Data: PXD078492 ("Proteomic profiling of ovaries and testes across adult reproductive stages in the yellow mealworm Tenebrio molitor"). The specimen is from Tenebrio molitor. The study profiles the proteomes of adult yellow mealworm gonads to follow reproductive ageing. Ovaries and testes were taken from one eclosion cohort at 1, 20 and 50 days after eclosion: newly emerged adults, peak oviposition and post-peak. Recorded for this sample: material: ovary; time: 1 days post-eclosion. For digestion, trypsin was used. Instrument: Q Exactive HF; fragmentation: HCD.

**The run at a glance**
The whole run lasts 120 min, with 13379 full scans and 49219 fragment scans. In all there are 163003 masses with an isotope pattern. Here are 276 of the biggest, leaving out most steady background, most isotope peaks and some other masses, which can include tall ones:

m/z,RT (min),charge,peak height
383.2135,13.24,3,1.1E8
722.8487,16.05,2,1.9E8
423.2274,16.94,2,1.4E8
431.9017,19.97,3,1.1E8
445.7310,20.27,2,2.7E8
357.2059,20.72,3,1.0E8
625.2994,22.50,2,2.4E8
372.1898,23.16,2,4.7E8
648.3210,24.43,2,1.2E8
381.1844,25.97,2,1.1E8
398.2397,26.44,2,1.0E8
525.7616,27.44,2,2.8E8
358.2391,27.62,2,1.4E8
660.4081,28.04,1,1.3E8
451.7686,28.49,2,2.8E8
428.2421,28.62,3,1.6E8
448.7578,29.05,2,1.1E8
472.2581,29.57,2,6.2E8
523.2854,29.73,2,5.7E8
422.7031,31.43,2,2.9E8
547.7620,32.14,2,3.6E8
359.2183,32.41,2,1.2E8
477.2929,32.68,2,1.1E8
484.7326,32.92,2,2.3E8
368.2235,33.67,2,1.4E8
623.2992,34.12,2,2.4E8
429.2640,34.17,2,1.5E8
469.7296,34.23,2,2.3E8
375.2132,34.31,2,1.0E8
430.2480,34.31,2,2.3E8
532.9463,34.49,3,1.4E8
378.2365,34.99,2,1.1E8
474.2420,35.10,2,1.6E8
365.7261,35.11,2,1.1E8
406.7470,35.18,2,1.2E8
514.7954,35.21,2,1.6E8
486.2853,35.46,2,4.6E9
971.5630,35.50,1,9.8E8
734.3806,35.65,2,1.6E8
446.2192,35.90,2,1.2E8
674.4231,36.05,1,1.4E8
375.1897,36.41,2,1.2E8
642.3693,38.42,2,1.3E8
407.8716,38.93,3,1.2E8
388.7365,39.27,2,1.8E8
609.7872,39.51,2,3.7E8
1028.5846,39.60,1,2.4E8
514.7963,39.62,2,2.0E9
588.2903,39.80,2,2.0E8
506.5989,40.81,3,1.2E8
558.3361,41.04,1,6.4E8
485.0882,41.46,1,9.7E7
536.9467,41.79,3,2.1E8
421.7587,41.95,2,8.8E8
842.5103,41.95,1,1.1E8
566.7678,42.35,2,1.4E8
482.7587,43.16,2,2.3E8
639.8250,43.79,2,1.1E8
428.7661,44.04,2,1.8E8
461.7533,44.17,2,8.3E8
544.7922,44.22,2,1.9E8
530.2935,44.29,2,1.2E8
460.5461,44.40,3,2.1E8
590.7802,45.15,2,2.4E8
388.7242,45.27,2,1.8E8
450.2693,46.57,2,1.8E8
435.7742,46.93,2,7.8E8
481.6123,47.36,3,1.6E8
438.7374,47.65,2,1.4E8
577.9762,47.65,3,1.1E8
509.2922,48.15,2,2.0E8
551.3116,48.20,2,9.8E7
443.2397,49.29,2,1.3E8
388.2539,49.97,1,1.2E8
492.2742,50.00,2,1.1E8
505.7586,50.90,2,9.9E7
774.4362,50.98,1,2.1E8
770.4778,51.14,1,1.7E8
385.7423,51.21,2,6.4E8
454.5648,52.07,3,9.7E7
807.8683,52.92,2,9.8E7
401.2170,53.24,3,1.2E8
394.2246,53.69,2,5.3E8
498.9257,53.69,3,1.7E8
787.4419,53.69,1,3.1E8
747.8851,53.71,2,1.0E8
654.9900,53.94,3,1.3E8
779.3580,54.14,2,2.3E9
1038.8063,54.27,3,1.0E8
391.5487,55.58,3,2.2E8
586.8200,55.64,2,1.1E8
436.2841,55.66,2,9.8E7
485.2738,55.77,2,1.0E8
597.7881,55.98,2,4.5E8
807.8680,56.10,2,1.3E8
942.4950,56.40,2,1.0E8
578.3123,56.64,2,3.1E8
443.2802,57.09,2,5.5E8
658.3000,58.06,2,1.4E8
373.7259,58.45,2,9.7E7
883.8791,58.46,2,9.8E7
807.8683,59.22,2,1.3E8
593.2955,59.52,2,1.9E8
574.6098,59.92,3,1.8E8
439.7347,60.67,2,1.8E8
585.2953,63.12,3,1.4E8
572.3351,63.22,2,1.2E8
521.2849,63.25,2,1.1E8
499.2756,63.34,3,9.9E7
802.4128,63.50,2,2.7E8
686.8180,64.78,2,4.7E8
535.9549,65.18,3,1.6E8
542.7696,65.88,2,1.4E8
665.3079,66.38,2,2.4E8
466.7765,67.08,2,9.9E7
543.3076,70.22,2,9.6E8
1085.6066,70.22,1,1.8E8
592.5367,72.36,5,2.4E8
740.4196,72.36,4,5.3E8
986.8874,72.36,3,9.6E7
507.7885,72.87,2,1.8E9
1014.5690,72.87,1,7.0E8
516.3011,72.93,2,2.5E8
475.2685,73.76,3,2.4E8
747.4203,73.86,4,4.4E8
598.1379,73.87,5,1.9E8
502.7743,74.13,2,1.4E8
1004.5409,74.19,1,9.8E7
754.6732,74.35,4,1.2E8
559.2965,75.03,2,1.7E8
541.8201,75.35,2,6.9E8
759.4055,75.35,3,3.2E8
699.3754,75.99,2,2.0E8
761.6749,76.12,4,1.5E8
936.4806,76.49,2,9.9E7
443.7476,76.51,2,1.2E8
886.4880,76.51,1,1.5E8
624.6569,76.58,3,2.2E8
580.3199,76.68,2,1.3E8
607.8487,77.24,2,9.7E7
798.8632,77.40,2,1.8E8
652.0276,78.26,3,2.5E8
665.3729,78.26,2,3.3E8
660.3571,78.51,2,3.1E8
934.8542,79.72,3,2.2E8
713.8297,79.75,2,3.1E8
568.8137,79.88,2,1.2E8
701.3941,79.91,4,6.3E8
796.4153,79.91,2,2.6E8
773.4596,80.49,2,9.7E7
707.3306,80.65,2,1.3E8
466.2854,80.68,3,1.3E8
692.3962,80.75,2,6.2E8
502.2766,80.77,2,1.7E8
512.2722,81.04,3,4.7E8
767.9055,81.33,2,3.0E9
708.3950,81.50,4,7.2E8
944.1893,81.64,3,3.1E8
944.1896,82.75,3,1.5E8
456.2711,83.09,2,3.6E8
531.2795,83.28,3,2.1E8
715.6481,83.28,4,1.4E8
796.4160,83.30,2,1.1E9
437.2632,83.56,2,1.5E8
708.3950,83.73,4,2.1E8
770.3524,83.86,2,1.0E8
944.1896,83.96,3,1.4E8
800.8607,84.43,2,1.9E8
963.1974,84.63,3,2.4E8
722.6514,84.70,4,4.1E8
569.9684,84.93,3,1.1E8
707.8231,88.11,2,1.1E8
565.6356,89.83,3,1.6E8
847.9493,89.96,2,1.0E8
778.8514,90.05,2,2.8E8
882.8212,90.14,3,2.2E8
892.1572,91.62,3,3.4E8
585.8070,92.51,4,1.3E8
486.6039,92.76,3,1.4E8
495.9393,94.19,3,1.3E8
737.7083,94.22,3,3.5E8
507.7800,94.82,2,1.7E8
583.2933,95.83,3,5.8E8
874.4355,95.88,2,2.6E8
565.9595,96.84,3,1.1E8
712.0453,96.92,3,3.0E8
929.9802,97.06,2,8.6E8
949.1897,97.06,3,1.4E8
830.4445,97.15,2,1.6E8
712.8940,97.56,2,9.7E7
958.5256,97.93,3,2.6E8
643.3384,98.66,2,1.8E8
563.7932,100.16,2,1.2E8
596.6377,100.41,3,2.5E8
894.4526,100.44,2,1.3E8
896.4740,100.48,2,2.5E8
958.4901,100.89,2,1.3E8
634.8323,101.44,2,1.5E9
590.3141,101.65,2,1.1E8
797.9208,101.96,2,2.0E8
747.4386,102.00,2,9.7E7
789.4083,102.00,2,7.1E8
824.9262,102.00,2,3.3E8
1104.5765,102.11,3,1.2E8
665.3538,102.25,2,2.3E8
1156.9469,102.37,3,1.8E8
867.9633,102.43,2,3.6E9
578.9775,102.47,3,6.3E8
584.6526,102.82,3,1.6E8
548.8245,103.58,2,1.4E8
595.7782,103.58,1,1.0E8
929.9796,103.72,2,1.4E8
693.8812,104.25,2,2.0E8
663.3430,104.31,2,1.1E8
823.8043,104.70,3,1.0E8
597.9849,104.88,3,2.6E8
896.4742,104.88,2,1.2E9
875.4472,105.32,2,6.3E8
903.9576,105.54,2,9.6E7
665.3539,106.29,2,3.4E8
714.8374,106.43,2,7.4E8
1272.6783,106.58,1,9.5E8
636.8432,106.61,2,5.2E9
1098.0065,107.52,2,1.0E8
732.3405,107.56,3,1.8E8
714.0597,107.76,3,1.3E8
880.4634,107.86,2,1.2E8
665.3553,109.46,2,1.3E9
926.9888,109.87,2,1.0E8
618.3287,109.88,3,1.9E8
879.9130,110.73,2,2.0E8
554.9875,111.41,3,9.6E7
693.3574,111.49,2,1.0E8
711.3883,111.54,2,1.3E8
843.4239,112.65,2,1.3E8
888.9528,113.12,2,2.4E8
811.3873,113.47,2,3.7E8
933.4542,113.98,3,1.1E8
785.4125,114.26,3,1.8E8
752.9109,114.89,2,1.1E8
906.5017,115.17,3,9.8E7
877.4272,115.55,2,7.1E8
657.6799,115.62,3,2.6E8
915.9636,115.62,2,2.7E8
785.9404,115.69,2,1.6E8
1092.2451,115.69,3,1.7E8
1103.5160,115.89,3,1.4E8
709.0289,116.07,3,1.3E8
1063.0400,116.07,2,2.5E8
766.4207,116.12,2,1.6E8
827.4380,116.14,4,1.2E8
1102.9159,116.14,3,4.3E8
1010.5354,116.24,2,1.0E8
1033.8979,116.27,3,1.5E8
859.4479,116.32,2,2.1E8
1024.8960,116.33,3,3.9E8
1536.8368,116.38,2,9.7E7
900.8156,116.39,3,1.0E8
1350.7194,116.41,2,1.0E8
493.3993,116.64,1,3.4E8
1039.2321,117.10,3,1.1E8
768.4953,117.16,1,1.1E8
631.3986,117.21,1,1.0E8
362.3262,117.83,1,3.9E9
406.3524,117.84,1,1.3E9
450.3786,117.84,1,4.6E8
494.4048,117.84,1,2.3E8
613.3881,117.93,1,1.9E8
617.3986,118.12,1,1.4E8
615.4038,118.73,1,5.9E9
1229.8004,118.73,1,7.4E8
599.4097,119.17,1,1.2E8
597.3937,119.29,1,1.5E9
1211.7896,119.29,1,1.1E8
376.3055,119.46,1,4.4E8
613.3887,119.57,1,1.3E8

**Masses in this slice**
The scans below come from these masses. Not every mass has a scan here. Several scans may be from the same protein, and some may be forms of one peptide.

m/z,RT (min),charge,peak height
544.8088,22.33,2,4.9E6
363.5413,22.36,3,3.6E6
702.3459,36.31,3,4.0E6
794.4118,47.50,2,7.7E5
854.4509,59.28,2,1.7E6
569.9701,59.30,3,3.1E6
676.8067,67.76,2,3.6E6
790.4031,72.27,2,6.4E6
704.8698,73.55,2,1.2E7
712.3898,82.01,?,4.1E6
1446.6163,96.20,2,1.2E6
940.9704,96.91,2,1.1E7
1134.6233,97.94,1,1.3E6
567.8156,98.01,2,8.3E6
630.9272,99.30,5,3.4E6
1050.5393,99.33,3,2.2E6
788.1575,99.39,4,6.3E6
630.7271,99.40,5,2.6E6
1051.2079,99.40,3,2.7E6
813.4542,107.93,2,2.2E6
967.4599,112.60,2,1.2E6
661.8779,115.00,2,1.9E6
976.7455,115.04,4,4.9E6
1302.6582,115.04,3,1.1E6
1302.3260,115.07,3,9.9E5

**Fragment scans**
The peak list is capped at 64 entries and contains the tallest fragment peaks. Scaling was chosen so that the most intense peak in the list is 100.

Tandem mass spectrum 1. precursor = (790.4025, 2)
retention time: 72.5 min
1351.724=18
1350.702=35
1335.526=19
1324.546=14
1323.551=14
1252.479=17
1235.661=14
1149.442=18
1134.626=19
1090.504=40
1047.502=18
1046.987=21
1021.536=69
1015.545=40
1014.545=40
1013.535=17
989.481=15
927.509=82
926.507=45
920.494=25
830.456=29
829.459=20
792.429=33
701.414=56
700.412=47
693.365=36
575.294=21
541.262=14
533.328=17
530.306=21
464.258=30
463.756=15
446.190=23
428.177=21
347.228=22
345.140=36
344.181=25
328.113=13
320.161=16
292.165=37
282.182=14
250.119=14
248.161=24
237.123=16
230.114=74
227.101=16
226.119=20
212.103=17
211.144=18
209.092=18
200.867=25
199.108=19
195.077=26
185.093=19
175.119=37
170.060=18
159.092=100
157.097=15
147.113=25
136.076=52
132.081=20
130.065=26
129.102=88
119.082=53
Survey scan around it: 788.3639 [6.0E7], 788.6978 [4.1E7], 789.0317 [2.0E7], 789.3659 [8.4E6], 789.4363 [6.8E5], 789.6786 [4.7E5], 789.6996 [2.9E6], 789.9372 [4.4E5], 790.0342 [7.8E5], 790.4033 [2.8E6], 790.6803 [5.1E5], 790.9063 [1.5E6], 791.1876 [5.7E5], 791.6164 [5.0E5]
Possible sequences:
  TQDTLTQVC[+57.0215]SVVTK, probability 99%
Source protein: N-acetylneuraminate lyase (GEV33_004744, A0A8J6LFD9)
Interpreted peaks:
- 129.102: y1-H2O
- 230.114: b2
- 1021.536: y9
- 345.140: b3
- 693.365: y6
- 1350.702: y12
- 792.429: y7
- 147.113: y1
- 920.494: y8
- 248.161: y2
- 446.190: b4
- 347.228: y3
- 428.177: b4-H2O
- 1134.626: y10
- 533.328: y5
- 212.103: b2-H2O
- 1235.661: y11
- 541.262: b5-H2O
- 328.113: b3-NH3

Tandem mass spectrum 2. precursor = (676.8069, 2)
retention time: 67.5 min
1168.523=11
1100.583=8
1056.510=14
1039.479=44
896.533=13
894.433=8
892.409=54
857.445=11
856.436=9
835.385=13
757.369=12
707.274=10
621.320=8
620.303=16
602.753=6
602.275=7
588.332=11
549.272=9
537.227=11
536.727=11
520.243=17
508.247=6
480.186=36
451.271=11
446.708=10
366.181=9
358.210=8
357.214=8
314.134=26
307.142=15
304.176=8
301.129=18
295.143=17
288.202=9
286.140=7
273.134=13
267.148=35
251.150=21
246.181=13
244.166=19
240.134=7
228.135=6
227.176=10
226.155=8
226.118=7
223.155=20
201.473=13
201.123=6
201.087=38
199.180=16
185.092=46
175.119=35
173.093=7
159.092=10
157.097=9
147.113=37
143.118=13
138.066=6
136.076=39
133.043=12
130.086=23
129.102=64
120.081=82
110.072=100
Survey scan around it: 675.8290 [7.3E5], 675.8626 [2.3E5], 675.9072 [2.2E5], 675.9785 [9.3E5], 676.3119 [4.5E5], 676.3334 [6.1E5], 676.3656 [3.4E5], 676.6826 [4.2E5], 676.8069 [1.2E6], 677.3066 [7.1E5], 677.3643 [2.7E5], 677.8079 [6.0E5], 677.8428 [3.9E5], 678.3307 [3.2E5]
Possible sequences:
  [+42.0106]-AAEFGC[+57.0215]SHYIR, probability 99%
Source protein: Zinc finger protein (GEV33_000494, A0A8J6HXZ8)
Interpreted peaks:
- 110.072: imm H
- 120.081: imm F
- 892.409: y7
- 185.092: b2
- 1039.479: y8
- 136.076: imm Y
- 201.087: internal AE
- 175.119: y1
- 314.134: b3
- 301.129: internal HY
- 520.243: y8(2+)
- 835.385: y6
- 273.134: internal HY-CO
- 133.043: imm C(cam)
- 588.332: y4
- 1168.523: y9
- 451.271: y3
- 446.708: y7(2+)
- 157.097: a2
- 288.202: y2
- 286.140: a3
- 173.093: internal AE-CO
Further peaks fit a co-eluting peptide: FFAEVHALEC[+57.0215]K, 2+, precursor 675.83. Ions: y1 147.113, b2 295.143, y2 307.142, b3 366.181, y4 549.272, y5 620.303, y6 757.369, y7 856.436, y9 1056.510

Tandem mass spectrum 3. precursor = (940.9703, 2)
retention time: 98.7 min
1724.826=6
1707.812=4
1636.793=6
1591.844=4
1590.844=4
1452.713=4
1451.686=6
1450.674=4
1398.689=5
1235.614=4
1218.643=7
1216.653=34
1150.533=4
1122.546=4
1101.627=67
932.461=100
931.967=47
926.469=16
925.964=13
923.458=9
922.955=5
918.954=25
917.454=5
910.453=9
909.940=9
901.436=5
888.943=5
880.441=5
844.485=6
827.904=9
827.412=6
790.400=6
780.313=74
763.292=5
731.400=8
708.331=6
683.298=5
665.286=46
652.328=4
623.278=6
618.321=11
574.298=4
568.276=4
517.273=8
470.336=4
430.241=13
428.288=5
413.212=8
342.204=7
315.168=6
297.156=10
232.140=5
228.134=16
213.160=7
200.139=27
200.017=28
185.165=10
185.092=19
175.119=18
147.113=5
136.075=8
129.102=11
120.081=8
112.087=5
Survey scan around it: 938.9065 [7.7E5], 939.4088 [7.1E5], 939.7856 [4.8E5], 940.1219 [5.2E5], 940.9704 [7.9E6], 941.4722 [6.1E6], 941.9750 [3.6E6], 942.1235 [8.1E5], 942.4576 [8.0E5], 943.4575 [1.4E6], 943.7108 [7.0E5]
Possible sequences: not identified

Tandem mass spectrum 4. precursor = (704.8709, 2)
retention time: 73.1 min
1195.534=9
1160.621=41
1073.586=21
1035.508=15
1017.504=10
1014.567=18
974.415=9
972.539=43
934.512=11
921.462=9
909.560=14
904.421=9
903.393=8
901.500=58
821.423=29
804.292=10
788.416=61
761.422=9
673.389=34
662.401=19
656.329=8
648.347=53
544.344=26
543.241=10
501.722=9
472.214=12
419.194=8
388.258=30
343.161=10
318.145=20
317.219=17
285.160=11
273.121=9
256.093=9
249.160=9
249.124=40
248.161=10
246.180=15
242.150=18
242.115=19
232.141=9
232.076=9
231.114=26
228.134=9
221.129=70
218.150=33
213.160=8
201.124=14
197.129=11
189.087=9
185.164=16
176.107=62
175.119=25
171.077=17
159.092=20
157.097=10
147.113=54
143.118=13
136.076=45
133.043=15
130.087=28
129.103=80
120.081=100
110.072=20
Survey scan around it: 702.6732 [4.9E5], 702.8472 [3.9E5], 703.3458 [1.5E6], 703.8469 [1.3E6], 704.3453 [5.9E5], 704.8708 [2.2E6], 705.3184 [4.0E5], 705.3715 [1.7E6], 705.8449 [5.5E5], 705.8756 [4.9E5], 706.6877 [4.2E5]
Possible sequences:
  FTSTALDEGVAAVK, probability 99%
Source protein: N-acetylneuraminate lyase (GEV33_004744, A0A8J6LFD9)
Interpreted peaks:
- 120.081: imm F
- 129.103: y1-H2O
- 221.129: a2
- 788.416: y8
- 901.500: y9
- 147.113: y1
- 972.539: y10
- 1160.621: y12
- 249.124: b2
- 673.389: y7
- 388.258: y4
- 130.087: y1-NH3
- 231.114: b2-H2O
- 544.344: y6
- 1073.586: y11
- 318.145: b3-H2O
- 242.150: internal VAA
- 171.077: internal TS-H2O
- 317.219: y3
- 246.180: y2
- 157.097: internal GV
- 228.134: internal GVA
- 189.087: internal TS
- 419.194: b4-H2O

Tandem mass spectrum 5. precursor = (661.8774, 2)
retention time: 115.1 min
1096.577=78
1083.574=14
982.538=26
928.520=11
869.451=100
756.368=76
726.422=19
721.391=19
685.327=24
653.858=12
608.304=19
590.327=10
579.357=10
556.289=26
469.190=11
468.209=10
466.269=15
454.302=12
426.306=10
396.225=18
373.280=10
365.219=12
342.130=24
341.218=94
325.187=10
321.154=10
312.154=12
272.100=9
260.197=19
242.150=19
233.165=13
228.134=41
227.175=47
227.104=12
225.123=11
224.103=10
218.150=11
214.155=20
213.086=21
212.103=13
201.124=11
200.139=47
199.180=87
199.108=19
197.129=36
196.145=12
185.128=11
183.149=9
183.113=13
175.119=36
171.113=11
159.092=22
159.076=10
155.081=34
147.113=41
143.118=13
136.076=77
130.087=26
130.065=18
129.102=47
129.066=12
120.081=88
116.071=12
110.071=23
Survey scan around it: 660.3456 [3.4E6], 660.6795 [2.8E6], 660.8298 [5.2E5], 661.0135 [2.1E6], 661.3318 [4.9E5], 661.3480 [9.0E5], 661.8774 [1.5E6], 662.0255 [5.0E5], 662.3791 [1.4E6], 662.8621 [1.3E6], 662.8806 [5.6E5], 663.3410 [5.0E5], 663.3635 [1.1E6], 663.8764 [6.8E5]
Possible sequences:
  IINILAEAFYR, probability 99%
Source protein: Uncharacterized protein (GEV33_010965, A0A8J6HC86)
Interpreted peaks:
- 869.451: y7
- 341.218: b3
- 120.081: imm F
- 199.180: a2
- 1096.577: y9
- 136.076: imm Y
- 756.368: y6
- 200.139: internal IN-CO
- 227.175: b2
- 228.134: internal IN
- 175.119: y1
- 556.289: y4
- 982.538: y8
- 685.327: y5
- 454.302: b4
- 185.128: internal LA
- 426.306: a4
- 321.154: y2-NH3

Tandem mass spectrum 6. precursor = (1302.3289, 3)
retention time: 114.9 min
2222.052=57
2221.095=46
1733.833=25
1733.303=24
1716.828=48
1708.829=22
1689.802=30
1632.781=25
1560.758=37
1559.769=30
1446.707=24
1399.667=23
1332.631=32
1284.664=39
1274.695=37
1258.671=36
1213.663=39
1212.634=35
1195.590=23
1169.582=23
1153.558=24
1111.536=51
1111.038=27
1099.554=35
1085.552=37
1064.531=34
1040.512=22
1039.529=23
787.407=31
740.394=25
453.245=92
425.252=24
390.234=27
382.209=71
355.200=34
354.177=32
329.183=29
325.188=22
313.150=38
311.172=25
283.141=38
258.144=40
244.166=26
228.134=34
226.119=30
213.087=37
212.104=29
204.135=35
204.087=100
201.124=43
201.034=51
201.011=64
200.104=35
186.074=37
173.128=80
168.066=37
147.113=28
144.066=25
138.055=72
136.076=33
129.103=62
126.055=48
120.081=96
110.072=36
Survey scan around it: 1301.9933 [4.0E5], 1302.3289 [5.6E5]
Possible sequences:
  TVGAAAPNTPLLYYHIPSYTNVNIHMGQFLNDSVGK isolated at M+2, probability 65%
  TVGAAAPNTPLLYYHIPSYTN[+0.9840]VNIHMGQFLNDSVGK isolated at M+1, probability 10%
  TVGAAAPNTPLLYYHIPSYTNVN[+0.9840]IHMGQFLNDSVGK isolated at M+1, probability 10%
Deamidation and a 13C precursor both add about 1 Da.
Source protein: N-acetylneuraminate lyase (GEV33_004744, A0A8J6LFD9)
Interpreted peaks, taking the likeliest candidate:
- 120.081: imm F
- 453.245: b6-H2O
- 173.128: a2
- 382.209: b5-H2O
- 129.103: y1-H2O
- 1111.536: y20(2+) 13C
- 1716.828: y30(2+)
- 2221.095: y20
- 201.124: b2
- 258.144: b3
- 283.141: internal APN
- 313.150: internal PNT
- 1560.758: y27(2+)
- 110.072: imm H
- 200.104: internal GAA
- 204.135: y2
- 1064.531: y10
- 228.134: internal VGA
- 136.076: imm Y
- 354.177: internal AAPN
- 1332.631: y12
- 1559.769: y14
- 329.183: b4
- 147.113: y1
- 1111.038: y20(2+)
- 390.234: y4
- 311.172: b4-H2O
- 1446.707: y25-H2O(2+)
- 1195.590: y11

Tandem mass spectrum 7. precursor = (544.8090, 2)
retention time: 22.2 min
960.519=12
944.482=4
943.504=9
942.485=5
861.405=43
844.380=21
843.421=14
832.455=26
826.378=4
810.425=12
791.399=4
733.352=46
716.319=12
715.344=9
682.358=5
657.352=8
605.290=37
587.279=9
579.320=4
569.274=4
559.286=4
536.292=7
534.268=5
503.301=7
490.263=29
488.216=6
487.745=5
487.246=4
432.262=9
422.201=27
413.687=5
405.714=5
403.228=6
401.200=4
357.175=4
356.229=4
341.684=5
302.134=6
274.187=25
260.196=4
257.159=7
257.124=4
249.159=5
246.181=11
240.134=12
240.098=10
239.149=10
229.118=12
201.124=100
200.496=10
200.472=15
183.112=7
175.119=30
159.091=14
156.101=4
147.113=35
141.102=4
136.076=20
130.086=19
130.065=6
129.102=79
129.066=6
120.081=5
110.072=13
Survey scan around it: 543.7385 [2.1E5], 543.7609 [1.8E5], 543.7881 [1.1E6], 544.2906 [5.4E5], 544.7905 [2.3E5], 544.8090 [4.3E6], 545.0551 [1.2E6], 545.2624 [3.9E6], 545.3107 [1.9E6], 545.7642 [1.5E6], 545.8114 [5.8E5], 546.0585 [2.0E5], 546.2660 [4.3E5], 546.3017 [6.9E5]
Possible sequences:
  KQVTEAWVK, probability 99%
Source protein: N-acetylneuraminate lyase (GEV33_004744, A0A8J6LFD9)
Interpreted peaks:
- 129.102: y1-H2O
- 147.113: y1
- 832.455: y7
- 130.086: y1-NH3
- 159.091: imm W
- 843.421: b7
- 240.134: b2-NH3
- 960.519: y8
- 246.181: y2
- 239.149: b2-H2O
- 432.262: y3
- 943.504: y8-NH3
- 657.352: b6
- 503.301: y4
- 257.159: b2
- 536.292: precursor-NH3(2+)
- 488.216: internal TEAW
- 302.134: internal TEA
- 356.229: b3
- 401.200: internal VTEA
Further peaks fit a co-eluting peptide: DIQQDSEVR, 2+, precursor 545.26. Ions: y1 175.119, b2 229.118, y2 274.187, b3 357.175, y3 403.228, y4 490.263, y5 605.290, y7 861.405

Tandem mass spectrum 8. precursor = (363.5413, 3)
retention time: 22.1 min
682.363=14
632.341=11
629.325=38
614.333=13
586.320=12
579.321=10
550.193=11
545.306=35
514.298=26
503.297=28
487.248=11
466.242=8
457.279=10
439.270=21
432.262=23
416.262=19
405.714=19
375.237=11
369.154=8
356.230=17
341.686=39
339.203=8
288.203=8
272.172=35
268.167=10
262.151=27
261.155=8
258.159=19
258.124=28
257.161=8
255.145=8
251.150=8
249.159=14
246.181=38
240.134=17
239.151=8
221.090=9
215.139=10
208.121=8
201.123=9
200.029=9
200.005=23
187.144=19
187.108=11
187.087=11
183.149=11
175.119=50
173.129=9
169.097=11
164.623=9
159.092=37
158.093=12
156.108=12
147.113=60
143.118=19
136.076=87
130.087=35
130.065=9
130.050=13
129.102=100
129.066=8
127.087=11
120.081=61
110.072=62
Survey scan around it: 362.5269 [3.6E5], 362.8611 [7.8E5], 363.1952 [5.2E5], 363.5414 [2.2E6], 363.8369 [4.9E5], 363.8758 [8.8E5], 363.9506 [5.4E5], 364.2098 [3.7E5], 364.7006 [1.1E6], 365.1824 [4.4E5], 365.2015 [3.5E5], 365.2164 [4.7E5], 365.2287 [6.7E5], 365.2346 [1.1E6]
Same neutral mass as scan 7, in a different charge state and at about the same time. Recurring here: scan 7's b2, b3, y1, y2, y3 and y4.
Possible sequences:
  KQVTEAWVK, probability 99%
Source protein: N-acetylneuraminate lyase (GEV33_004744, A0A8J6LFD9)
Interpreted peaks:
- 129.102: y1-H2O
- 120.081: b2-H2O(2+)
- 147.113: y1
- 246.181: y2
- 159.092: imm W
- 130.087: y1-NH3
- 503.297: y4
- 432.262: y3
- 439.270: b4-H2O
- 356.230: b3
- 240.134: b2-NH3
- 614.333: y5-H2O
- 586.320: b5
- 632.341: y5
- 457.279: b4
- 239.151: b2-H2O
- 208.121: y3-NH3(2+)
- 339.203: b3-NH3
- 257.161: b2

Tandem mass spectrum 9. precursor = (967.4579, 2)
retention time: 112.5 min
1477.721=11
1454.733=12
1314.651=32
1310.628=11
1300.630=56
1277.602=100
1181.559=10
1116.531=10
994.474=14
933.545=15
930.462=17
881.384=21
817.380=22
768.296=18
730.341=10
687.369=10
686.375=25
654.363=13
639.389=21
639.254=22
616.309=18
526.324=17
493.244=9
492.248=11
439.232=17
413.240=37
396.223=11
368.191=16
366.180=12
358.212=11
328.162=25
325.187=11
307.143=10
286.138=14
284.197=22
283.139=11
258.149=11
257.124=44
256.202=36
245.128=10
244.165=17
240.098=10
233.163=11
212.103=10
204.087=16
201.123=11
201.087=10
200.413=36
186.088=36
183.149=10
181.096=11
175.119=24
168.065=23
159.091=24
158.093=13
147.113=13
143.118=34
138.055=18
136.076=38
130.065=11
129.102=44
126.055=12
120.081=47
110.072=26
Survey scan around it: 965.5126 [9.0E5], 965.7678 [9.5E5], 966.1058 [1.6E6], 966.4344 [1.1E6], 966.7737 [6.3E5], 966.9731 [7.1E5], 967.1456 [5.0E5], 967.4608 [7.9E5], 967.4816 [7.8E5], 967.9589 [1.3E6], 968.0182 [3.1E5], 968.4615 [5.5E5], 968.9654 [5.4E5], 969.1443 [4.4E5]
Possible sequences:
  NAAAESLPWLLEC[+57.0215]ATC[+57.0215]K, probability 99%
Source protein: Uncharacterized protein (GEV33_010965, A0A8J6HC86)
Interpreted peaks:
- 1277.602: y10
- 257.124: b3
- 129.102: y1-H2O
- 186.088: b2
- 328.162: b4
- 159.091: imm W
- 639.254: y5
- 881.384: y7
- 768.296: y6
- 994.474: y8
- 147.113: y1
- 158.093: a2
- 1477.721: y12
- 240.098: b3-NH3
- 307.143: y2

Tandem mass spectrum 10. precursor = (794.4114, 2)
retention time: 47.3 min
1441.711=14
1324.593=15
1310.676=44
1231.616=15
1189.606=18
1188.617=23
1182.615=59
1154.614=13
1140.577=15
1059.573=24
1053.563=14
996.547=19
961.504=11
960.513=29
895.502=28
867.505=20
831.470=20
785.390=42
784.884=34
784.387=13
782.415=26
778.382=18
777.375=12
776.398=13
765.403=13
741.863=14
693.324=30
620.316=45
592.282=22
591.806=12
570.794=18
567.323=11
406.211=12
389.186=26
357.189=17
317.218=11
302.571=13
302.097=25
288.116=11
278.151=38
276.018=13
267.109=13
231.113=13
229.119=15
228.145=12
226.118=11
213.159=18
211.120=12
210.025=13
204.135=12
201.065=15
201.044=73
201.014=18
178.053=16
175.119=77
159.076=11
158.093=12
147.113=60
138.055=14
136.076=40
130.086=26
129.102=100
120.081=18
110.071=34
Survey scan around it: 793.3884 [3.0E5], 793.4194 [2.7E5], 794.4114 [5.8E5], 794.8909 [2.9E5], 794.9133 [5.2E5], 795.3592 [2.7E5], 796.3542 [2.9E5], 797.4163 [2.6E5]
Possible sequences:
  AREPLTNITGEQMK, probability 99%
Source protein: N-acetylneuraminate lyase (GEV33_004744, A0A8J6LFD9)
Interpreted peaks:
- 129.102: y1-H2O
- 147.113: y1
- 1182.615: b11
- 1310.676: b12
- 278.151: y2
- 693.324: y6
- 895.502: b8
- 782.415: b7
- 389.186: y3-NH3
- 130.086: y1-NH3
- 592.282: y5
- 867.505: a8
- 996.547: b9
- 357.189: b3
- 1231.616: y11
- 1441.711: b13
- 1053.563: b10
- 1154.614: a11
- 765.403: b7-NH3
- 211.120: b2-NH3
- 406.211: y3
- 591.806: b11(2+)
- 228.145: b2
- 567.323: b5

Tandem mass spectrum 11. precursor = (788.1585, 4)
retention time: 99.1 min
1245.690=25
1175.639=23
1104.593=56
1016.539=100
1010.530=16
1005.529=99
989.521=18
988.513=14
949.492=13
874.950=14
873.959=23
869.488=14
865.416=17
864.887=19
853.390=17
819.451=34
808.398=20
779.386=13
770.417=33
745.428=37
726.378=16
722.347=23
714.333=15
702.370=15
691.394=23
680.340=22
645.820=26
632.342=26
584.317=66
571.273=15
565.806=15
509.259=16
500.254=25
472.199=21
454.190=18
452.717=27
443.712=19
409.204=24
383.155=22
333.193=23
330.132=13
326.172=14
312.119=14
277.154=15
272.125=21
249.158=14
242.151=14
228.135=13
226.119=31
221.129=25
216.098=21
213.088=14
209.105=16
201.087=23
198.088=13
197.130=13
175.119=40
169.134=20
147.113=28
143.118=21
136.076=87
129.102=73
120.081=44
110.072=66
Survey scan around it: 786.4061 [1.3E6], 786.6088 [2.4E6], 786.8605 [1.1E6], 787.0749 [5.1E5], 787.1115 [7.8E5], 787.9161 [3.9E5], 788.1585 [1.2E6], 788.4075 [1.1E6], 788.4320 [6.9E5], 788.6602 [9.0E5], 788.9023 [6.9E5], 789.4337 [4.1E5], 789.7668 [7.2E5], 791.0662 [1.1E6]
Possible sequences:
  HAESVGVHSLLC[+57.0215]LPDLYNKPTNSSELIR, probability 90%
Source protein: N-acetylneuraminate lyase (GEV33_004744, A0A8J6LFD9)
Interpreted peaks:
- 1016.539: y9
- 136.076: imm Y
- 110.072: imm H
- 175.119: y1
- 452.717: b9(2+)
- 645.820: b12(2+)
- 500.254: b10-H2O(2+)
- 409.204: b8(2+)
- 873.959: y15(2+)
- 680.340: b7
- 808.398: b15(2+)
- 443.712: b9-H2O(2+)
- 209.105: b2
- 509.259: b10(2+)
- 1010.530: y17(2+)
- 702.370: b13(2+)
- 565.806: b11(2+)
- 326.172: internal LPD

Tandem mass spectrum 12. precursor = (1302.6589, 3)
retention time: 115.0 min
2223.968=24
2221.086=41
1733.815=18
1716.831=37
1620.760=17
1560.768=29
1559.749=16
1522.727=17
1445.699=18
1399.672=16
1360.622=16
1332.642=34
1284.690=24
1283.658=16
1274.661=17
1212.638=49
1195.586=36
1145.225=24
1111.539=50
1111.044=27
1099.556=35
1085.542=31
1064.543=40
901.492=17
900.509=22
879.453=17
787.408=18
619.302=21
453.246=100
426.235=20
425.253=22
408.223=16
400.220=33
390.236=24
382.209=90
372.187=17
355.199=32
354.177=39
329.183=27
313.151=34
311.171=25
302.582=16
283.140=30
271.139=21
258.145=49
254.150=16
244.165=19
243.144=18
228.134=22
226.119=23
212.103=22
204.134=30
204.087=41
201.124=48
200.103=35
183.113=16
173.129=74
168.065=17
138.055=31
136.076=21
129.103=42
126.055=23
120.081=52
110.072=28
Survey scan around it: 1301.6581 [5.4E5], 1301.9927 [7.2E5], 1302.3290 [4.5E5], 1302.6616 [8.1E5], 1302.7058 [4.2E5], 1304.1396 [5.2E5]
Possible sequences:
  TVGAAAPNTPLLYYHIPSYTNVNIHMGQFLNDSVGK isolated at M+3, probability 90%
Source protein: N-acetylneuraminate lyase (GEV33_004744, A0A8J6LFD9)
Interpreted peaks:
- 453.246: b6-H2O
- 382.209: b5-H2O
- 173.129: a2
- 120.081: imm F
- 1111.539: y20(2+) 13C
- 258.145: b3
- 201.124: b2
- 129.103: y1-H2O
- 2221.086: y20
- 1064.543: y10
- 354.177: internal AAPN
- 1716.831: y30(2+)
- 1195.586: y11
- 200.103: internal GAA
- 1332.642: y12
- 313.151: internal PNT
- 400.220: b5
- 204.134: y2
- 283.140: internal APN
- 1560.768: y27(2+)
- 110.072: imm H
- 329.183: b4
- 1111.044: y20(2+)
- 311.171: b4-H2O
- 390.236: y4
- 212.103: internal PN
- 228.134: internal NI
- 619.302: y6
- 136.076: imm Y
- 271.139: internal GAAA
- 426.235: internal NTPL
- 1445.699: y13
- 879.453: y8
- 183.113: b2-H2O
- 1559.749: y14

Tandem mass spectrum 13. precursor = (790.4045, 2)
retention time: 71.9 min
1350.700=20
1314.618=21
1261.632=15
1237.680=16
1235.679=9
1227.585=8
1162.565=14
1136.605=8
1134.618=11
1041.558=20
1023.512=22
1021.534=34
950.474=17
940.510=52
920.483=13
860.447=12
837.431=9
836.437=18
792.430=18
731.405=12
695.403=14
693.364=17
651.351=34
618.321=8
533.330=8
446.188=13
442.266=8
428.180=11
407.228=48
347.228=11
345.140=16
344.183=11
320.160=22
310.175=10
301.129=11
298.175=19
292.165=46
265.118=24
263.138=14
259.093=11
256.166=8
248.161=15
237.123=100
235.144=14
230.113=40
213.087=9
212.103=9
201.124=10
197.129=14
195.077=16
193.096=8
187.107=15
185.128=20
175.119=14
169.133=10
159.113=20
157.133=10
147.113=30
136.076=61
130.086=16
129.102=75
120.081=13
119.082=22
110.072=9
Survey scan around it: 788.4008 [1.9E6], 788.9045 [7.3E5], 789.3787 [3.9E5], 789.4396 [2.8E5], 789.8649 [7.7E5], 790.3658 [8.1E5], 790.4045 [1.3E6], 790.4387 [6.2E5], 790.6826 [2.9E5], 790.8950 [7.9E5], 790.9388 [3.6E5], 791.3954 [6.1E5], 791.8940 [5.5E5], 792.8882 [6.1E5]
The same precursor as scan 1. Recurring here: scan 1's y5, y6, y7, y8, y9, y10, y11 and y12.
Possible sequences:
  TQDTLTQVC[+57.0215]SVVTK, probability 99%
Source protein: N-acetylneuraminate lyase (GEV33_004744, A0A8J6LFD9)
Interpreted peaks:
- 129.102: y1-H2O
- 230.113: b2
- 1021.534: y9
- 147.113: y1
- 1350.700: y12
- 792.430: y7
- 693.364: y6
- 130.086: y1-NH3
- 345.140: b3
- 248.161: y2
- 446.188: b4
- 920.483: y8
- 428.180: b4-H2O
- 347.228: y3
- 1134.618: y10
- 1235.679: y11
- 212.103: b2-H2O
- 213.087: b2-NH3
- 533.330: y5
- 442.266: internal LTQV

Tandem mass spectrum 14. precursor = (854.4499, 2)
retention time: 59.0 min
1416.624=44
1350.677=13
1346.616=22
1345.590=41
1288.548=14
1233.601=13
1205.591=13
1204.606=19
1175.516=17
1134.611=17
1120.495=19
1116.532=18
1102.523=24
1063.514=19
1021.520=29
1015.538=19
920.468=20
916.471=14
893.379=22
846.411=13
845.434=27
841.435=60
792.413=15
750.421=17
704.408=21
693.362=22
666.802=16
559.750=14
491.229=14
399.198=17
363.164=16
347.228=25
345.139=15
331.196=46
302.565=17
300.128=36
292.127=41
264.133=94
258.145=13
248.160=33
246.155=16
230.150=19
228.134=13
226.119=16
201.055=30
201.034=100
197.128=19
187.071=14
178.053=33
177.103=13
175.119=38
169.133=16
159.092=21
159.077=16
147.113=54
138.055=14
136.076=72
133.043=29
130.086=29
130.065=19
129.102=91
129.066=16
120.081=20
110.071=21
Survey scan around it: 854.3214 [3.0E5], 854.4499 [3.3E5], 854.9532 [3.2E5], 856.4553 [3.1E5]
Relative to scan 13, this peptide measures about 128.09 Da heavier. The peaks in common include that scan's y1, y2, y3, y6, y9, y10 and y12.
Possible sequences:
  KTQDTLTQVC[+57.0215]SVVTK, probability 99%
Source protein: N-acetylneuraminate lyase (GEV33_004744, A0A8J6LFD9)
Interpreted peaks:
- 129.102: y1-H2O
- 147.113: y1
- 248.160: y2
- 1021.520: y9
- 133.043: imm C(cam)
- 130.086: y1-NH3
- 845.434: precursor-H2O(2+)
- 347.228: y3
- 693.362: y6
- 230.150: b2
- 1015.538: b9
- 1134.611: y10
- 916.471: b8
- 1350.677: y12

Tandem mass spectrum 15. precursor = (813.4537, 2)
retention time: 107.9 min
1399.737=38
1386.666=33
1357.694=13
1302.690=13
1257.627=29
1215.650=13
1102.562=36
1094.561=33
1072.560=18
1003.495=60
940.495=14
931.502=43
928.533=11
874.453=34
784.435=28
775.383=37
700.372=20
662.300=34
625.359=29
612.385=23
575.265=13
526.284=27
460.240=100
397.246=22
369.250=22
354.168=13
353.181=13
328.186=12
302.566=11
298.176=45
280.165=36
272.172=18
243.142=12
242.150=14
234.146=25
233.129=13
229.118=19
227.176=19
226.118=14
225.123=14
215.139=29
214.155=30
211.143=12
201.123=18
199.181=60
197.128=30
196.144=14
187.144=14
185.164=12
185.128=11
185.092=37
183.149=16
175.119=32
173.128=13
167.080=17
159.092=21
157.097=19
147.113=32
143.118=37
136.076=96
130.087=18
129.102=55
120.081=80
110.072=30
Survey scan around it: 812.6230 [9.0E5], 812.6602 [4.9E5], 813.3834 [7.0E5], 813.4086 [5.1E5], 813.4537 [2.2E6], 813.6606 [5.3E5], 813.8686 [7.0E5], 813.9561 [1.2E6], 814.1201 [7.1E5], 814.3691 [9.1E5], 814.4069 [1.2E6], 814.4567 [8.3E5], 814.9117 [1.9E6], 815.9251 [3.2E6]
Possible sequences:
  IIPSLVEVISDPESK, probability 99%
Source protein: Uncharacterized protein (GEV33_010965, A0A8J6HC86)
Interpreted peaks:
- 460.240: y4
- 1003.495: y9
- 199.181: a2
- 129.102: y1-H2O
- 298.176: internal IPS
- 1399.737: y13
- 775.383: y7
- 280.165: internal IPS-H2O
- 1102.562: y10
- 662.300: y6
- 874.453: y8
- 147.113: y1
- 625.359: internal PSLVEV
- 526.284: internal PSLVE
- 234.146: y2
- 397.246: internal PSLV
- 700.372: y13(2+)
- 227.176: b2
- 130.087: y1-NH3
- 1302.690: y12
- 1215.650: y11
- 575.265: y5
- 328.186: internal VEV

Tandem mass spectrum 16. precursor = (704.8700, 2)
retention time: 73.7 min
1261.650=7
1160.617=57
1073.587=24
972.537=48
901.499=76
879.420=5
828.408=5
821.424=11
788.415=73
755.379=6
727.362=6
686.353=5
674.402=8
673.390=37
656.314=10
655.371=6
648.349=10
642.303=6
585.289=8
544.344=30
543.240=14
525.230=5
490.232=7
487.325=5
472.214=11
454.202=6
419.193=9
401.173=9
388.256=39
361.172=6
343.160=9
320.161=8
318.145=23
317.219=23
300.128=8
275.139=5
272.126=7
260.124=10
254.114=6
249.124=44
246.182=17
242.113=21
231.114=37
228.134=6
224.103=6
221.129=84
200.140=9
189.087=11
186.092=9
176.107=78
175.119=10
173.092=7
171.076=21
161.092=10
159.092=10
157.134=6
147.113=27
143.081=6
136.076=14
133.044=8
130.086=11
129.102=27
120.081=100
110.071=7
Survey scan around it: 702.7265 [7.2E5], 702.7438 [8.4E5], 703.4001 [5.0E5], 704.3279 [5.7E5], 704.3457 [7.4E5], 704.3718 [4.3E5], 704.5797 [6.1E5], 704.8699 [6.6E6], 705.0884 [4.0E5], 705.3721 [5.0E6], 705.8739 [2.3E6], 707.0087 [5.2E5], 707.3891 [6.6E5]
The same precursor as scan 4. Recurring here: that scan's y4, y6, y7, y8, y9, y10, y11 and y12.
Possible sequences:
  FTSTALDEGVAAVK, probability 99%
Source protein: N-acetylneuraminate lyase (GEV33_004744, A0A8J6LFD9)
Interpreted peaks:
- 120.081: imm F
- 221.129: a2
- 901.499: y9
- 788.415: y8
- 1160.617: y12
- 972.537: y10
- 249.124: b2
- 388.256: y4
- 673.390: y7
- 231.114: b2-H2O
- 544.344: y6
- 147.113: y1
- 129.102: y1-H2O
- 1073.587: y11
- 317.219: y3
- 318.145: b3-H2O
- 171.076: internal TS-H2O
- 242.113: internal STA-H2O
- 246.182: y2
- 130.086: y1-NH3
- 189.087: internal TS
- 161.092: internal TS-CO
- 260.124: internal STA
- 419.193: b4-H2O
- 490.232: b5-H2O
- 173.092: internal TA
- 228.134: internal GVA
- 361.172: internal TSTA
- 655.371: y7-H2O
- 143.081: internal AA
- 487.325: y5

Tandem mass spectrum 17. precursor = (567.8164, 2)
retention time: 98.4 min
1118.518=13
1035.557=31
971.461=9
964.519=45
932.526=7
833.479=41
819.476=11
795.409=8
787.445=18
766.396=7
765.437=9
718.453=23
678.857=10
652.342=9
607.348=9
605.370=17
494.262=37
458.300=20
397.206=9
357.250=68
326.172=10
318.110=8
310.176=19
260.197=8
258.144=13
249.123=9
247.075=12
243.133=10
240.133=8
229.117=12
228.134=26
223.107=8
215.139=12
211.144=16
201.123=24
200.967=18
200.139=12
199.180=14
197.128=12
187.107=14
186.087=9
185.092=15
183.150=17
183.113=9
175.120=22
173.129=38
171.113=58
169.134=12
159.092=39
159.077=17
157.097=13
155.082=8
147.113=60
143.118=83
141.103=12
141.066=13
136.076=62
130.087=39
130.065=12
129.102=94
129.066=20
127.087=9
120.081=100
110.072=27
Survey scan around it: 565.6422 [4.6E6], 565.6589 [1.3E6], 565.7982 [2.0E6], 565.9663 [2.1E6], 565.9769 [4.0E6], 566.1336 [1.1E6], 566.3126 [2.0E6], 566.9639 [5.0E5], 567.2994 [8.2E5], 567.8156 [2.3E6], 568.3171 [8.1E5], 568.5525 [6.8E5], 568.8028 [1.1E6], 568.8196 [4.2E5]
Possible sequences:
  VAMDLFTPIK, probability 99%
Source protein: N-acetylneuraminate lyase (GEV33_004744, A0A8J6LFD9)
Interpreted peaks:
- 120.081: imm F
- 129.102: y1-H2O
- 143.118: a2
- 357.250: y3
- 147.113: y1
- 171.113: b2
- 964.519: y8
- 833.479: y7
- 130.087: y1-NH3
- 1035.557: y9
- 201.123: internal DL-CO
- 718.453: y6
- 458.300: y4
- 183.150: internal PI-CO
- 605.370: y5
- 211.144: internal PI
- 247.075: internal MD
- 229.117: internal DL
- 249.123: internal FT
- 318.110: internal AMD
- 260.197: y2

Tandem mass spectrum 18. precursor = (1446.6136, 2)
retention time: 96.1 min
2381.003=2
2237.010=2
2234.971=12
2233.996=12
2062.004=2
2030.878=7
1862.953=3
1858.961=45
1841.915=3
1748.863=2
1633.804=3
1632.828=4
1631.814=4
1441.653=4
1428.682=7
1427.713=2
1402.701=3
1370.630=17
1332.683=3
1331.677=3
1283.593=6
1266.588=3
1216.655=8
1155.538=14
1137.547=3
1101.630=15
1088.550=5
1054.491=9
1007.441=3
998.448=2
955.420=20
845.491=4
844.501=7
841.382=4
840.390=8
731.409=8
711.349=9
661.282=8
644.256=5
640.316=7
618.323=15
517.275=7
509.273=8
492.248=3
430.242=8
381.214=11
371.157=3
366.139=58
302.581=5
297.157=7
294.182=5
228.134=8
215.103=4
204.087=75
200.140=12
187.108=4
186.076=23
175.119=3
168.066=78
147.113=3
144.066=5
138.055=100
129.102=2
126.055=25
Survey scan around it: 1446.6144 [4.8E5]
Possible sequences: none found

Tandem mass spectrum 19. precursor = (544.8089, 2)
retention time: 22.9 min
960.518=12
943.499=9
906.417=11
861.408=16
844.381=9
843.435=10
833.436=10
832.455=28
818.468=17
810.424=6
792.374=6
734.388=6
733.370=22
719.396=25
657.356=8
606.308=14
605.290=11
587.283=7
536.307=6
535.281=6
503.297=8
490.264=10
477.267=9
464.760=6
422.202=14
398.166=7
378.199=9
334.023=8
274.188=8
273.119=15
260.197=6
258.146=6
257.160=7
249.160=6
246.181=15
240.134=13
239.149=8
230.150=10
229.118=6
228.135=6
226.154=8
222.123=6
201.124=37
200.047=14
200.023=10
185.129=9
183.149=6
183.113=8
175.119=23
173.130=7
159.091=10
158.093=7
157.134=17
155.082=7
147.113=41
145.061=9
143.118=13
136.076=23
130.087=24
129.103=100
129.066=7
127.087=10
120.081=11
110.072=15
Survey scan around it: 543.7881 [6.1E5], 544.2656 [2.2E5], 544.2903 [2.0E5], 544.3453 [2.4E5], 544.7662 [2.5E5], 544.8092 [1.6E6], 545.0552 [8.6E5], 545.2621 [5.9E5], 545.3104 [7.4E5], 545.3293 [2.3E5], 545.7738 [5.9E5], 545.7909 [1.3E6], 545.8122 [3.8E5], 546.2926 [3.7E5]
The same precursor as scan 7. Shared peaks include scan 7's b2, b6, b7, y1, y2, y4, y7 and y8.
Possible sequences:
  KQVTEAWVK, probability 99%
Source protein: N-acetylneuraminate lyase (GEV33_004744, A0A8J6LFD9)
Interpreted peaks:
- 129.103: y1-H2O
- 147.113: y1
- 832.455: y7
- 130.087: y1-NH3
- 246.181: y2
- 240.134: b2-NH3
- 960.518: y8
- 159.091: imm W
- 843.435: b7
- 239.149: b2-H2O
- 503.297: y4
- 657.356: b6
- 257.160: b2

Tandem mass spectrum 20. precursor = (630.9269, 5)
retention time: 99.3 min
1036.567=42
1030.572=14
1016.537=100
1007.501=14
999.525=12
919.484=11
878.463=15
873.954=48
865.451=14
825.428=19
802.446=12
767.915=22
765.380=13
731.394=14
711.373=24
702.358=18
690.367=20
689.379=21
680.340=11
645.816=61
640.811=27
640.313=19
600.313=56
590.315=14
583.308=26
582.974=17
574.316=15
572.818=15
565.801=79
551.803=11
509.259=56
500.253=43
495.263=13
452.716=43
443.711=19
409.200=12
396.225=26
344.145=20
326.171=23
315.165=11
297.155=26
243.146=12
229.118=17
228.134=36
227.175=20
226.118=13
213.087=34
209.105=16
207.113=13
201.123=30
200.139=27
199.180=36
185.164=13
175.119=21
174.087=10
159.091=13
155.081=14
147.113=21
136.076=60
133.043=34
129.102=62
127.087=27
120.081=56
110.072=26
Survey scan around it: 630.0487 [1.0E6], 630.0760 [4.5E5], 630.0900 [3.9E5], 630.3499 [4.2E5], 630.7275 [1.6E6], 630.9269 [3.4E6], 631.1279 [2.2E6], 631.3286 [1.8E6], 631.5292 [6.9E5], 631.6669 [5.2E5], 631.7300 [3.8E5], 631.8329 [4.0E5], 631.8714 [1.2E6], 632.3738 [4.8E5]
Possible sequences:
  HAESVGVHSLLC[+57.0215]LPDLYNKPTNSSELIR isolated at M+1, probability 99%
Source protein: N-acetylneuraminate lyase (GEV33_004744, A0A8J6LFD9)
Interpreted peaks:
- 1016.537: y9
- 565.801: b11(2+)
- 645.816: b12(2+)
- 136.076: imm Y
- 509.259: b10(2+)
- 873.954: y15(2+)
- 500.253: b10-H2O(2+)
- 452.716: b9(2+)
- 199.180: internal LL-CO
- 213.087: internal PD
- 133.043: imm C(cam)
- 201.123: internal SL
- 583.308: y15(3+) 13C
- 110.072: imm H
- 711.373: y12(2+)
- 326.171: internal LPD
- 767.915: y13(2+)
- 175.119: y1
- 227.175: internal LL
- 825.428: y14(2+)
- 443.711: b9-H2O(2+)
- 702.358: b13(2+)
- 582.974: y15(3+)
- 229.118: internal DL
- 209.105: b2
- 572.818: y10(2+)
- 243.146: internal NK
- 409.200: b8(2+)
- 680.340: b7
- 919.484: y8

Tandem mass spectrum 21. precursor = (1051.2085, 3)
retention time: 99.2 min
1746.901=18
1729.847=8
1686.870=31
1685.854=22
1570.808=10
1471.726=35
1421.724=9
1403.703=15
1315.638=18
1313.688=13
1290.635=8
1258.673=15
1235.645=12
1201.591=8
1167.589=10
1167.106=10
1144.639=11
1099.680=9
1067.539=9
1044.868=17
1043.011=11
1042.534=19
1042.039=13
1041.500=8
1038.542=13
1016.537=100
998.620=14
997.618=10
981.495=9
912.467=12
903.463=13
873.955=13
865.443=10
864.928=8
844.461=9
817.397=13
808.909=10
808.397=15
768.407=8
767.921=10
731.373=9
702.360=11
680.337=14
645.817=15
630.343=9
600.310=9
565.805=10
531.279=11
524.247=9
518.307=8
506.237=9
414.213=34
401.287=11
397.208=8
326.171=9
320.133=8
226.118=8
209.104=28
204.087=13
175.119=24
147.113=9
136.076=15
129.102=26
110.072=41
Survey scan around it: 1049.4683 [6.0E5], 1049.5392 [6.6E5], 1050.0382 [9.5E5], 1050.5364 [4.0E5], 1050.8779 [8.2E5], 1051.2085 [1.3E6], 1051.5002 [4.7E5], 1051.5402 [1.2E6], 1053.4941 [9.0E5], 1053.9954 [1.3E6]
Possible sequences:
  HAESVGVHSLLC[+57.0215]LPDLYNKPTNSSELIR isolated at M+2, probability 99%
Source protein: N-acetylneuraminate lyase (GEV33_004744, A0A8J6LFD9)
Interpreted peaks:
- 1016.537: y9
- 110.072: imm H
- 209.104: b2
- 175.119: y1
- 1746.901: y15
- 1044.868: precursor-NH3(3+)
- 808.397: b15(2+)
- 645.817: b12(2+)
- 1258.673: y11
- 136.076: imm Y
- 1403.703: b13
- 680.337: b7
- 873.955: y15(2+)
- 204.087: b4-H2O(2+)
- 817.397: b8
- 1313.688: y23(2+)
- 1235.645: y21(2+)
- 702.360: b13(2+)
- 401.287: y3
- 1144.639: y10
- 565.805: b11(2+)
- 1167.106: y20(2+)
- 865.443: y15-NH3(2+)
- 767.921: y13(2+)
- 326.171: internal LPD
- 1421.724: y12
- 506.237: b5-H2O
- 731.373: internal PDLYNK
- 1067.539: b19(2+)
- 524.247: b5
- 1290.635: b12
- 320.133: b3-H2O

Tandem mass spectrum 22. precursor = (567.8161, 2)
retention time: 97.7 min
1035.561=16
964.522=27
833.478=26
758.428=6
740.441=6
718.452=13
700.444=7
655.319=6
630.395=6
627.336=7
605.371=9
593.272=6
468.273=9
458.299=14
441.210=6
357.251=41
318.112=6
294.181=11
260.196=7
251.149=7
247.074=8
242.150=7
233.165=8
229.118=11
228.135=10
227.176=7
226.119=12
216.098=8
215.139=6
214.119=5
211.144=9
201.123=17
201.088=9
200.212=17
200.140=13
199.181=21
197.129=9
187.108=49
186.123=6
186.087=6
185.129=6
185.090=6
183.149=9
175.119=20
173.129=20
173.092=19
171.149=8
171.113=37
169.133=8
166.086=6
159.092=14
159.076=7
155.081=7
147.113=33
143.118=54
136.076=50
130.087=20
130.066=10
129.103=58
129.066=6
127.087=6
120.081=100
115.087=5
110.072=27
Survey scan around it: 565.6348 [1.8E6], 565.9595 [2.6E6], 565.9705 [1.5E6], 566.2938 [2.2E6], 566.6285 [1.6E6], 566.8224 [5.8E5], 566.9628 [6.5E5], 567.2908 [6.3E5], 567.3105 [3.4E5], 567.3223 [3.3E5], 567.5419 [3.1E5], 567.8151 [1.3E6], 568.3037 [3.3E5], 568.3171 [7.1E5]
Same precursor as scan 17. Shared peaks include scan 17's y2, y3, y4, y5, y6, y7, y8 and y9.
Possible sequences:
  VAMDLFTPIK, probability 99%
Source protein: N-acetylneuraminate lyase (GEV33_004744, A0A8J6LFD9)
Interpreted peaks:
- 120.081: imm F
- 129.103: y1-H2O
- 143.118: a2
- 357.251: y3
- 171.113: b2
- 147.113: y1
- 964.522: y8
- 833.478: y7
- 130.087: y1-NH3
- 201.123: internal DL-CO
- 1035.561: y9
- 458.299: y4
- 718.452: y6
- 294.181: y5-H2O(2+)
- 229.118: internal DL
- 183.149: internal PI-CO
- 211.144: internal PI
- 605.371: y5
- 247.074: internal MD
- 700.444: y6-H2O
- 260.196: y2
- 318.112: internal AMD

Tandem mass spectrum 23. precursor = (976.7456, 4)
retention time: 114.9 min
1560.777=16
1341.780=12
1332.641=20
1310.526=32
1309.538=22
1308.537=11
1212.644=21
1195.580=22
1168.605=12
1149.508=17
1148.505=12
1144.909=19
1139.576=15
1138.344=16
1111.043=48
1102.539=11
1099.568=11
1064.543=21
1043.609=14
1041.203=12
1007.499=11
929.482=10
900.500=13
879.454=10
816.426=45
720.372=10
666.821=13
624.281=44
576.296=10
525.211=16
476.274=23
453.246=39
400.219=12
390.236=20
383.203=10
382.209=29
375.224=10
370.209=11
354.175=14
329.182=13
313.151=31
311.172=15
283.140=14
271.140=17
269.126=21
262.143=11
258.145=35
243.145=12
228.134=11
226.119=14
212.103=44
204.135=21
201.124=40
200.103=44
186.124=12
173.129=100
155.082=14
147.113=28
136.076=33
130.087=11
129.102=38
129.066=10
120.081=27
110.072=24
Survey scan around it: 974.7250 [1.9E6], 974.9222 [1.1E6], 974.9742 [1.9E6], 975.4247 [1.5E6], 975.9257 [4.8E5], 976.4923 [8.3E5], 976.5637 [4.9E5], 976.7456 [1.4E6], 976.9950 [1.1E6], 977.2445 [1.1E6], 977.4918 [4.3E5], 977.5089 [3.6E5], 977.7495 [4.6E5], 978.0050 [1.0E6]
Possible sequences:
  TVGAAAPNTPLLYYHIPSYTNVNIHMGQFLNDSVGK isolated at M+1, probability 90%
Source protein: N-acetylneuraminate lyase (GEV33_004744, A0A8J6LFD9)
Interpreted peaks:
- 173.129: a2
- 1111.043: y20(2+)
- 212.103: internal PN
- 200.103: internal GAA
- 201.124: b2
- 453.246: b6-H2O
- 129.102: y1-H2O
- 258.145: b3
- 136.076: imm Y
- 313.151: internal PNT
- 382.209: b5-H2O
- 147.113: y1
- 120.081: imm F
- 110.072: imm H
- 1195.580: y11
- 1064.543: y10
- 204.135: y2
- 390.236: y4
- 1332.641: y12
- 1144.909: y30(3+)
- 271.140: internal GAAA
- 1560.777: y27(2+)
- 311.172: b4-H2O
- 283.140: internal APN
- 329.182: b4
- 666.821: y12(2+)
- 400.219: b5
- 186.124: y2-H2O
- 130.087: y1-NH3
- 228.134: internal NI
- 129.066: internal GA
- 879.454: y8

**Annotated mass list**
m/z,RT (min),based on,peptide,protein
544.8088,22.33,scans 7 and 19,KQVTEAWVK,N-acetylneuraminate lyase (A0A8J6LFD9)
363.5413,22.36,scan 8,KQVTEAWVK,N-acetylneuraminate lyase (A0A8J6LFD9)
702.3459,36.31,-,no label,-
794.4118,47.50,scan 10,AREPLTNITGEQMK,N-acetylneuraminate lyase (A0A8J6LFD9)
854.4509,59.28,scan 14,KTQDTLTQVC[+57.0215]SVVTK,N-acetylneuraminate lyase (A0A8J6LFD9)
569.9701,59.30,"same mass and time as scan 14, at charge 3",KTQDTLTQVC[+57.0215]SVVTK,N-acetylneuraminate lyase (A0A8J6LFD9)
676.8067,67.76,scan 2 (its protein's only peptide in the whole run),[+42.0106]-AAEFGC[+57.0215]SHYIR,Zinc finger protein (A0A8J6HXZ8) (rests on one peptide)
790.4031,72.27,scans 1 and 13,TQDTLTQVC[+57.0215]SVVTK,N-acetylneuraminate lyase (A0A8J6LFD9)
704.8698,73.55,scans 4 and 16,FTSTALDEGVAAVK,N-acetylneuraminate lyase (A0A8J6LFD9)
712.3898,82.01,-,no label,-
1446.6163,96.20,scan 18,no label,-
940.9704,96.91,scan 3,no label,-
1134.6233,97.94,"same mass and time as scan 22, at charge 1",VAMDLFTPIK,N-acetylneuraminate lyase (A0A8J6LFD9)
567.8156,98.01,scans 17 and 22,VAMDLFTPIK,N-acetylneuraminate lyase (A0A8J6LFD9)
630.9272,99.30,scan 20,HAESVGVHSLLC[+57.0215]LPDLYNKPTNSSELIR isolated at M+1,N-acetylneuraminate lyase (A0A8J6LFD9)
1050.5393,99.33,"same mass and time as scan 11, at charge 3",HAESVGVHSLLC[+57.0215]LPDLYNKPTNSSELIR,N-acetylneuraminate lyase (A0A8J6LFD9)
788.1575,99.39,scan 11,HAESVGVHSLLC[+57.0215]LPDLYNKPTNSSELIR,N-acetylneuraminate lyase (A0A8J6LFD9)
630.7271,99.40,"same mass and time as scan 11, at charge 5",HAESVGVHSLLC[+57.0215]LPDLYNKPTNSSELIR,N-acetylneuraminate lyase (A0A8J6LFD9)
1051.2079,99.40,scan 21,HAESVGVHSLLC[+57.0215]LPDLYNKPTNSSELIR isolated at M+2,N-acetylneuraminate lyase (A0A8J6LFD9)
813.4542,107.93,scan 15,IIPSLVEVISDPESK,Uncharacterized protein (A0A8J6HC86)
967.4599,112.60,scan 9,NAAAESLPWLLEC[+57.0215]ATC[+57.0215]K,Uncharacterized protein (A0A8J6HC86)
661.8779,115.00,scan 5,IINILAEAFYR,Uncharacterized protein (A0A8J6HC86)
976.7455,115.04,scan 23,TVGAAAPNTPLLYYHIPSYTNVNIHMGQFLNDSVGK isolated at M+1,N-acetylneuraminate lyase (A0A8J6LFD9)
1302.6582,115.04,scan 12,TVGAAAPNTPLLYYHIPSYTNVNIHMGQFLNDSVGK isolated at M+3,N-acetylneuraminate lyase (A0A8J6LFD9)
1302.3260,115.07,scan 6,TVGAAAPNTPLLYYHIPSYTNVNIHMGQFLNDSVGK isolated at M+2 (uncertain),N-acetylneuraminate lyase (A0A8J6LFD9)

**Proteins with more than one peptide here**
- Scans 1, 4, 6, 7, 8, 10, 11, 12, 13, 14, 16, 17, 19, 20, 21, 22 and 23: 8 peptides of N-acetylneuraminate lyase (GEV33_004744, A0A8J6LFD9). These scans cover residues 61-69, 96-123, 127-162, 171-184, 240-254, 264-273 and 277-290 of its 303 residues.
- Scans 5, 9 and 15: 3 peptides of Uncharacterized protein (GEV33_010965, A0A8J6HC86). These scans cover residues 713-729, 939-953 and 1030-1040 of its 1092 residues.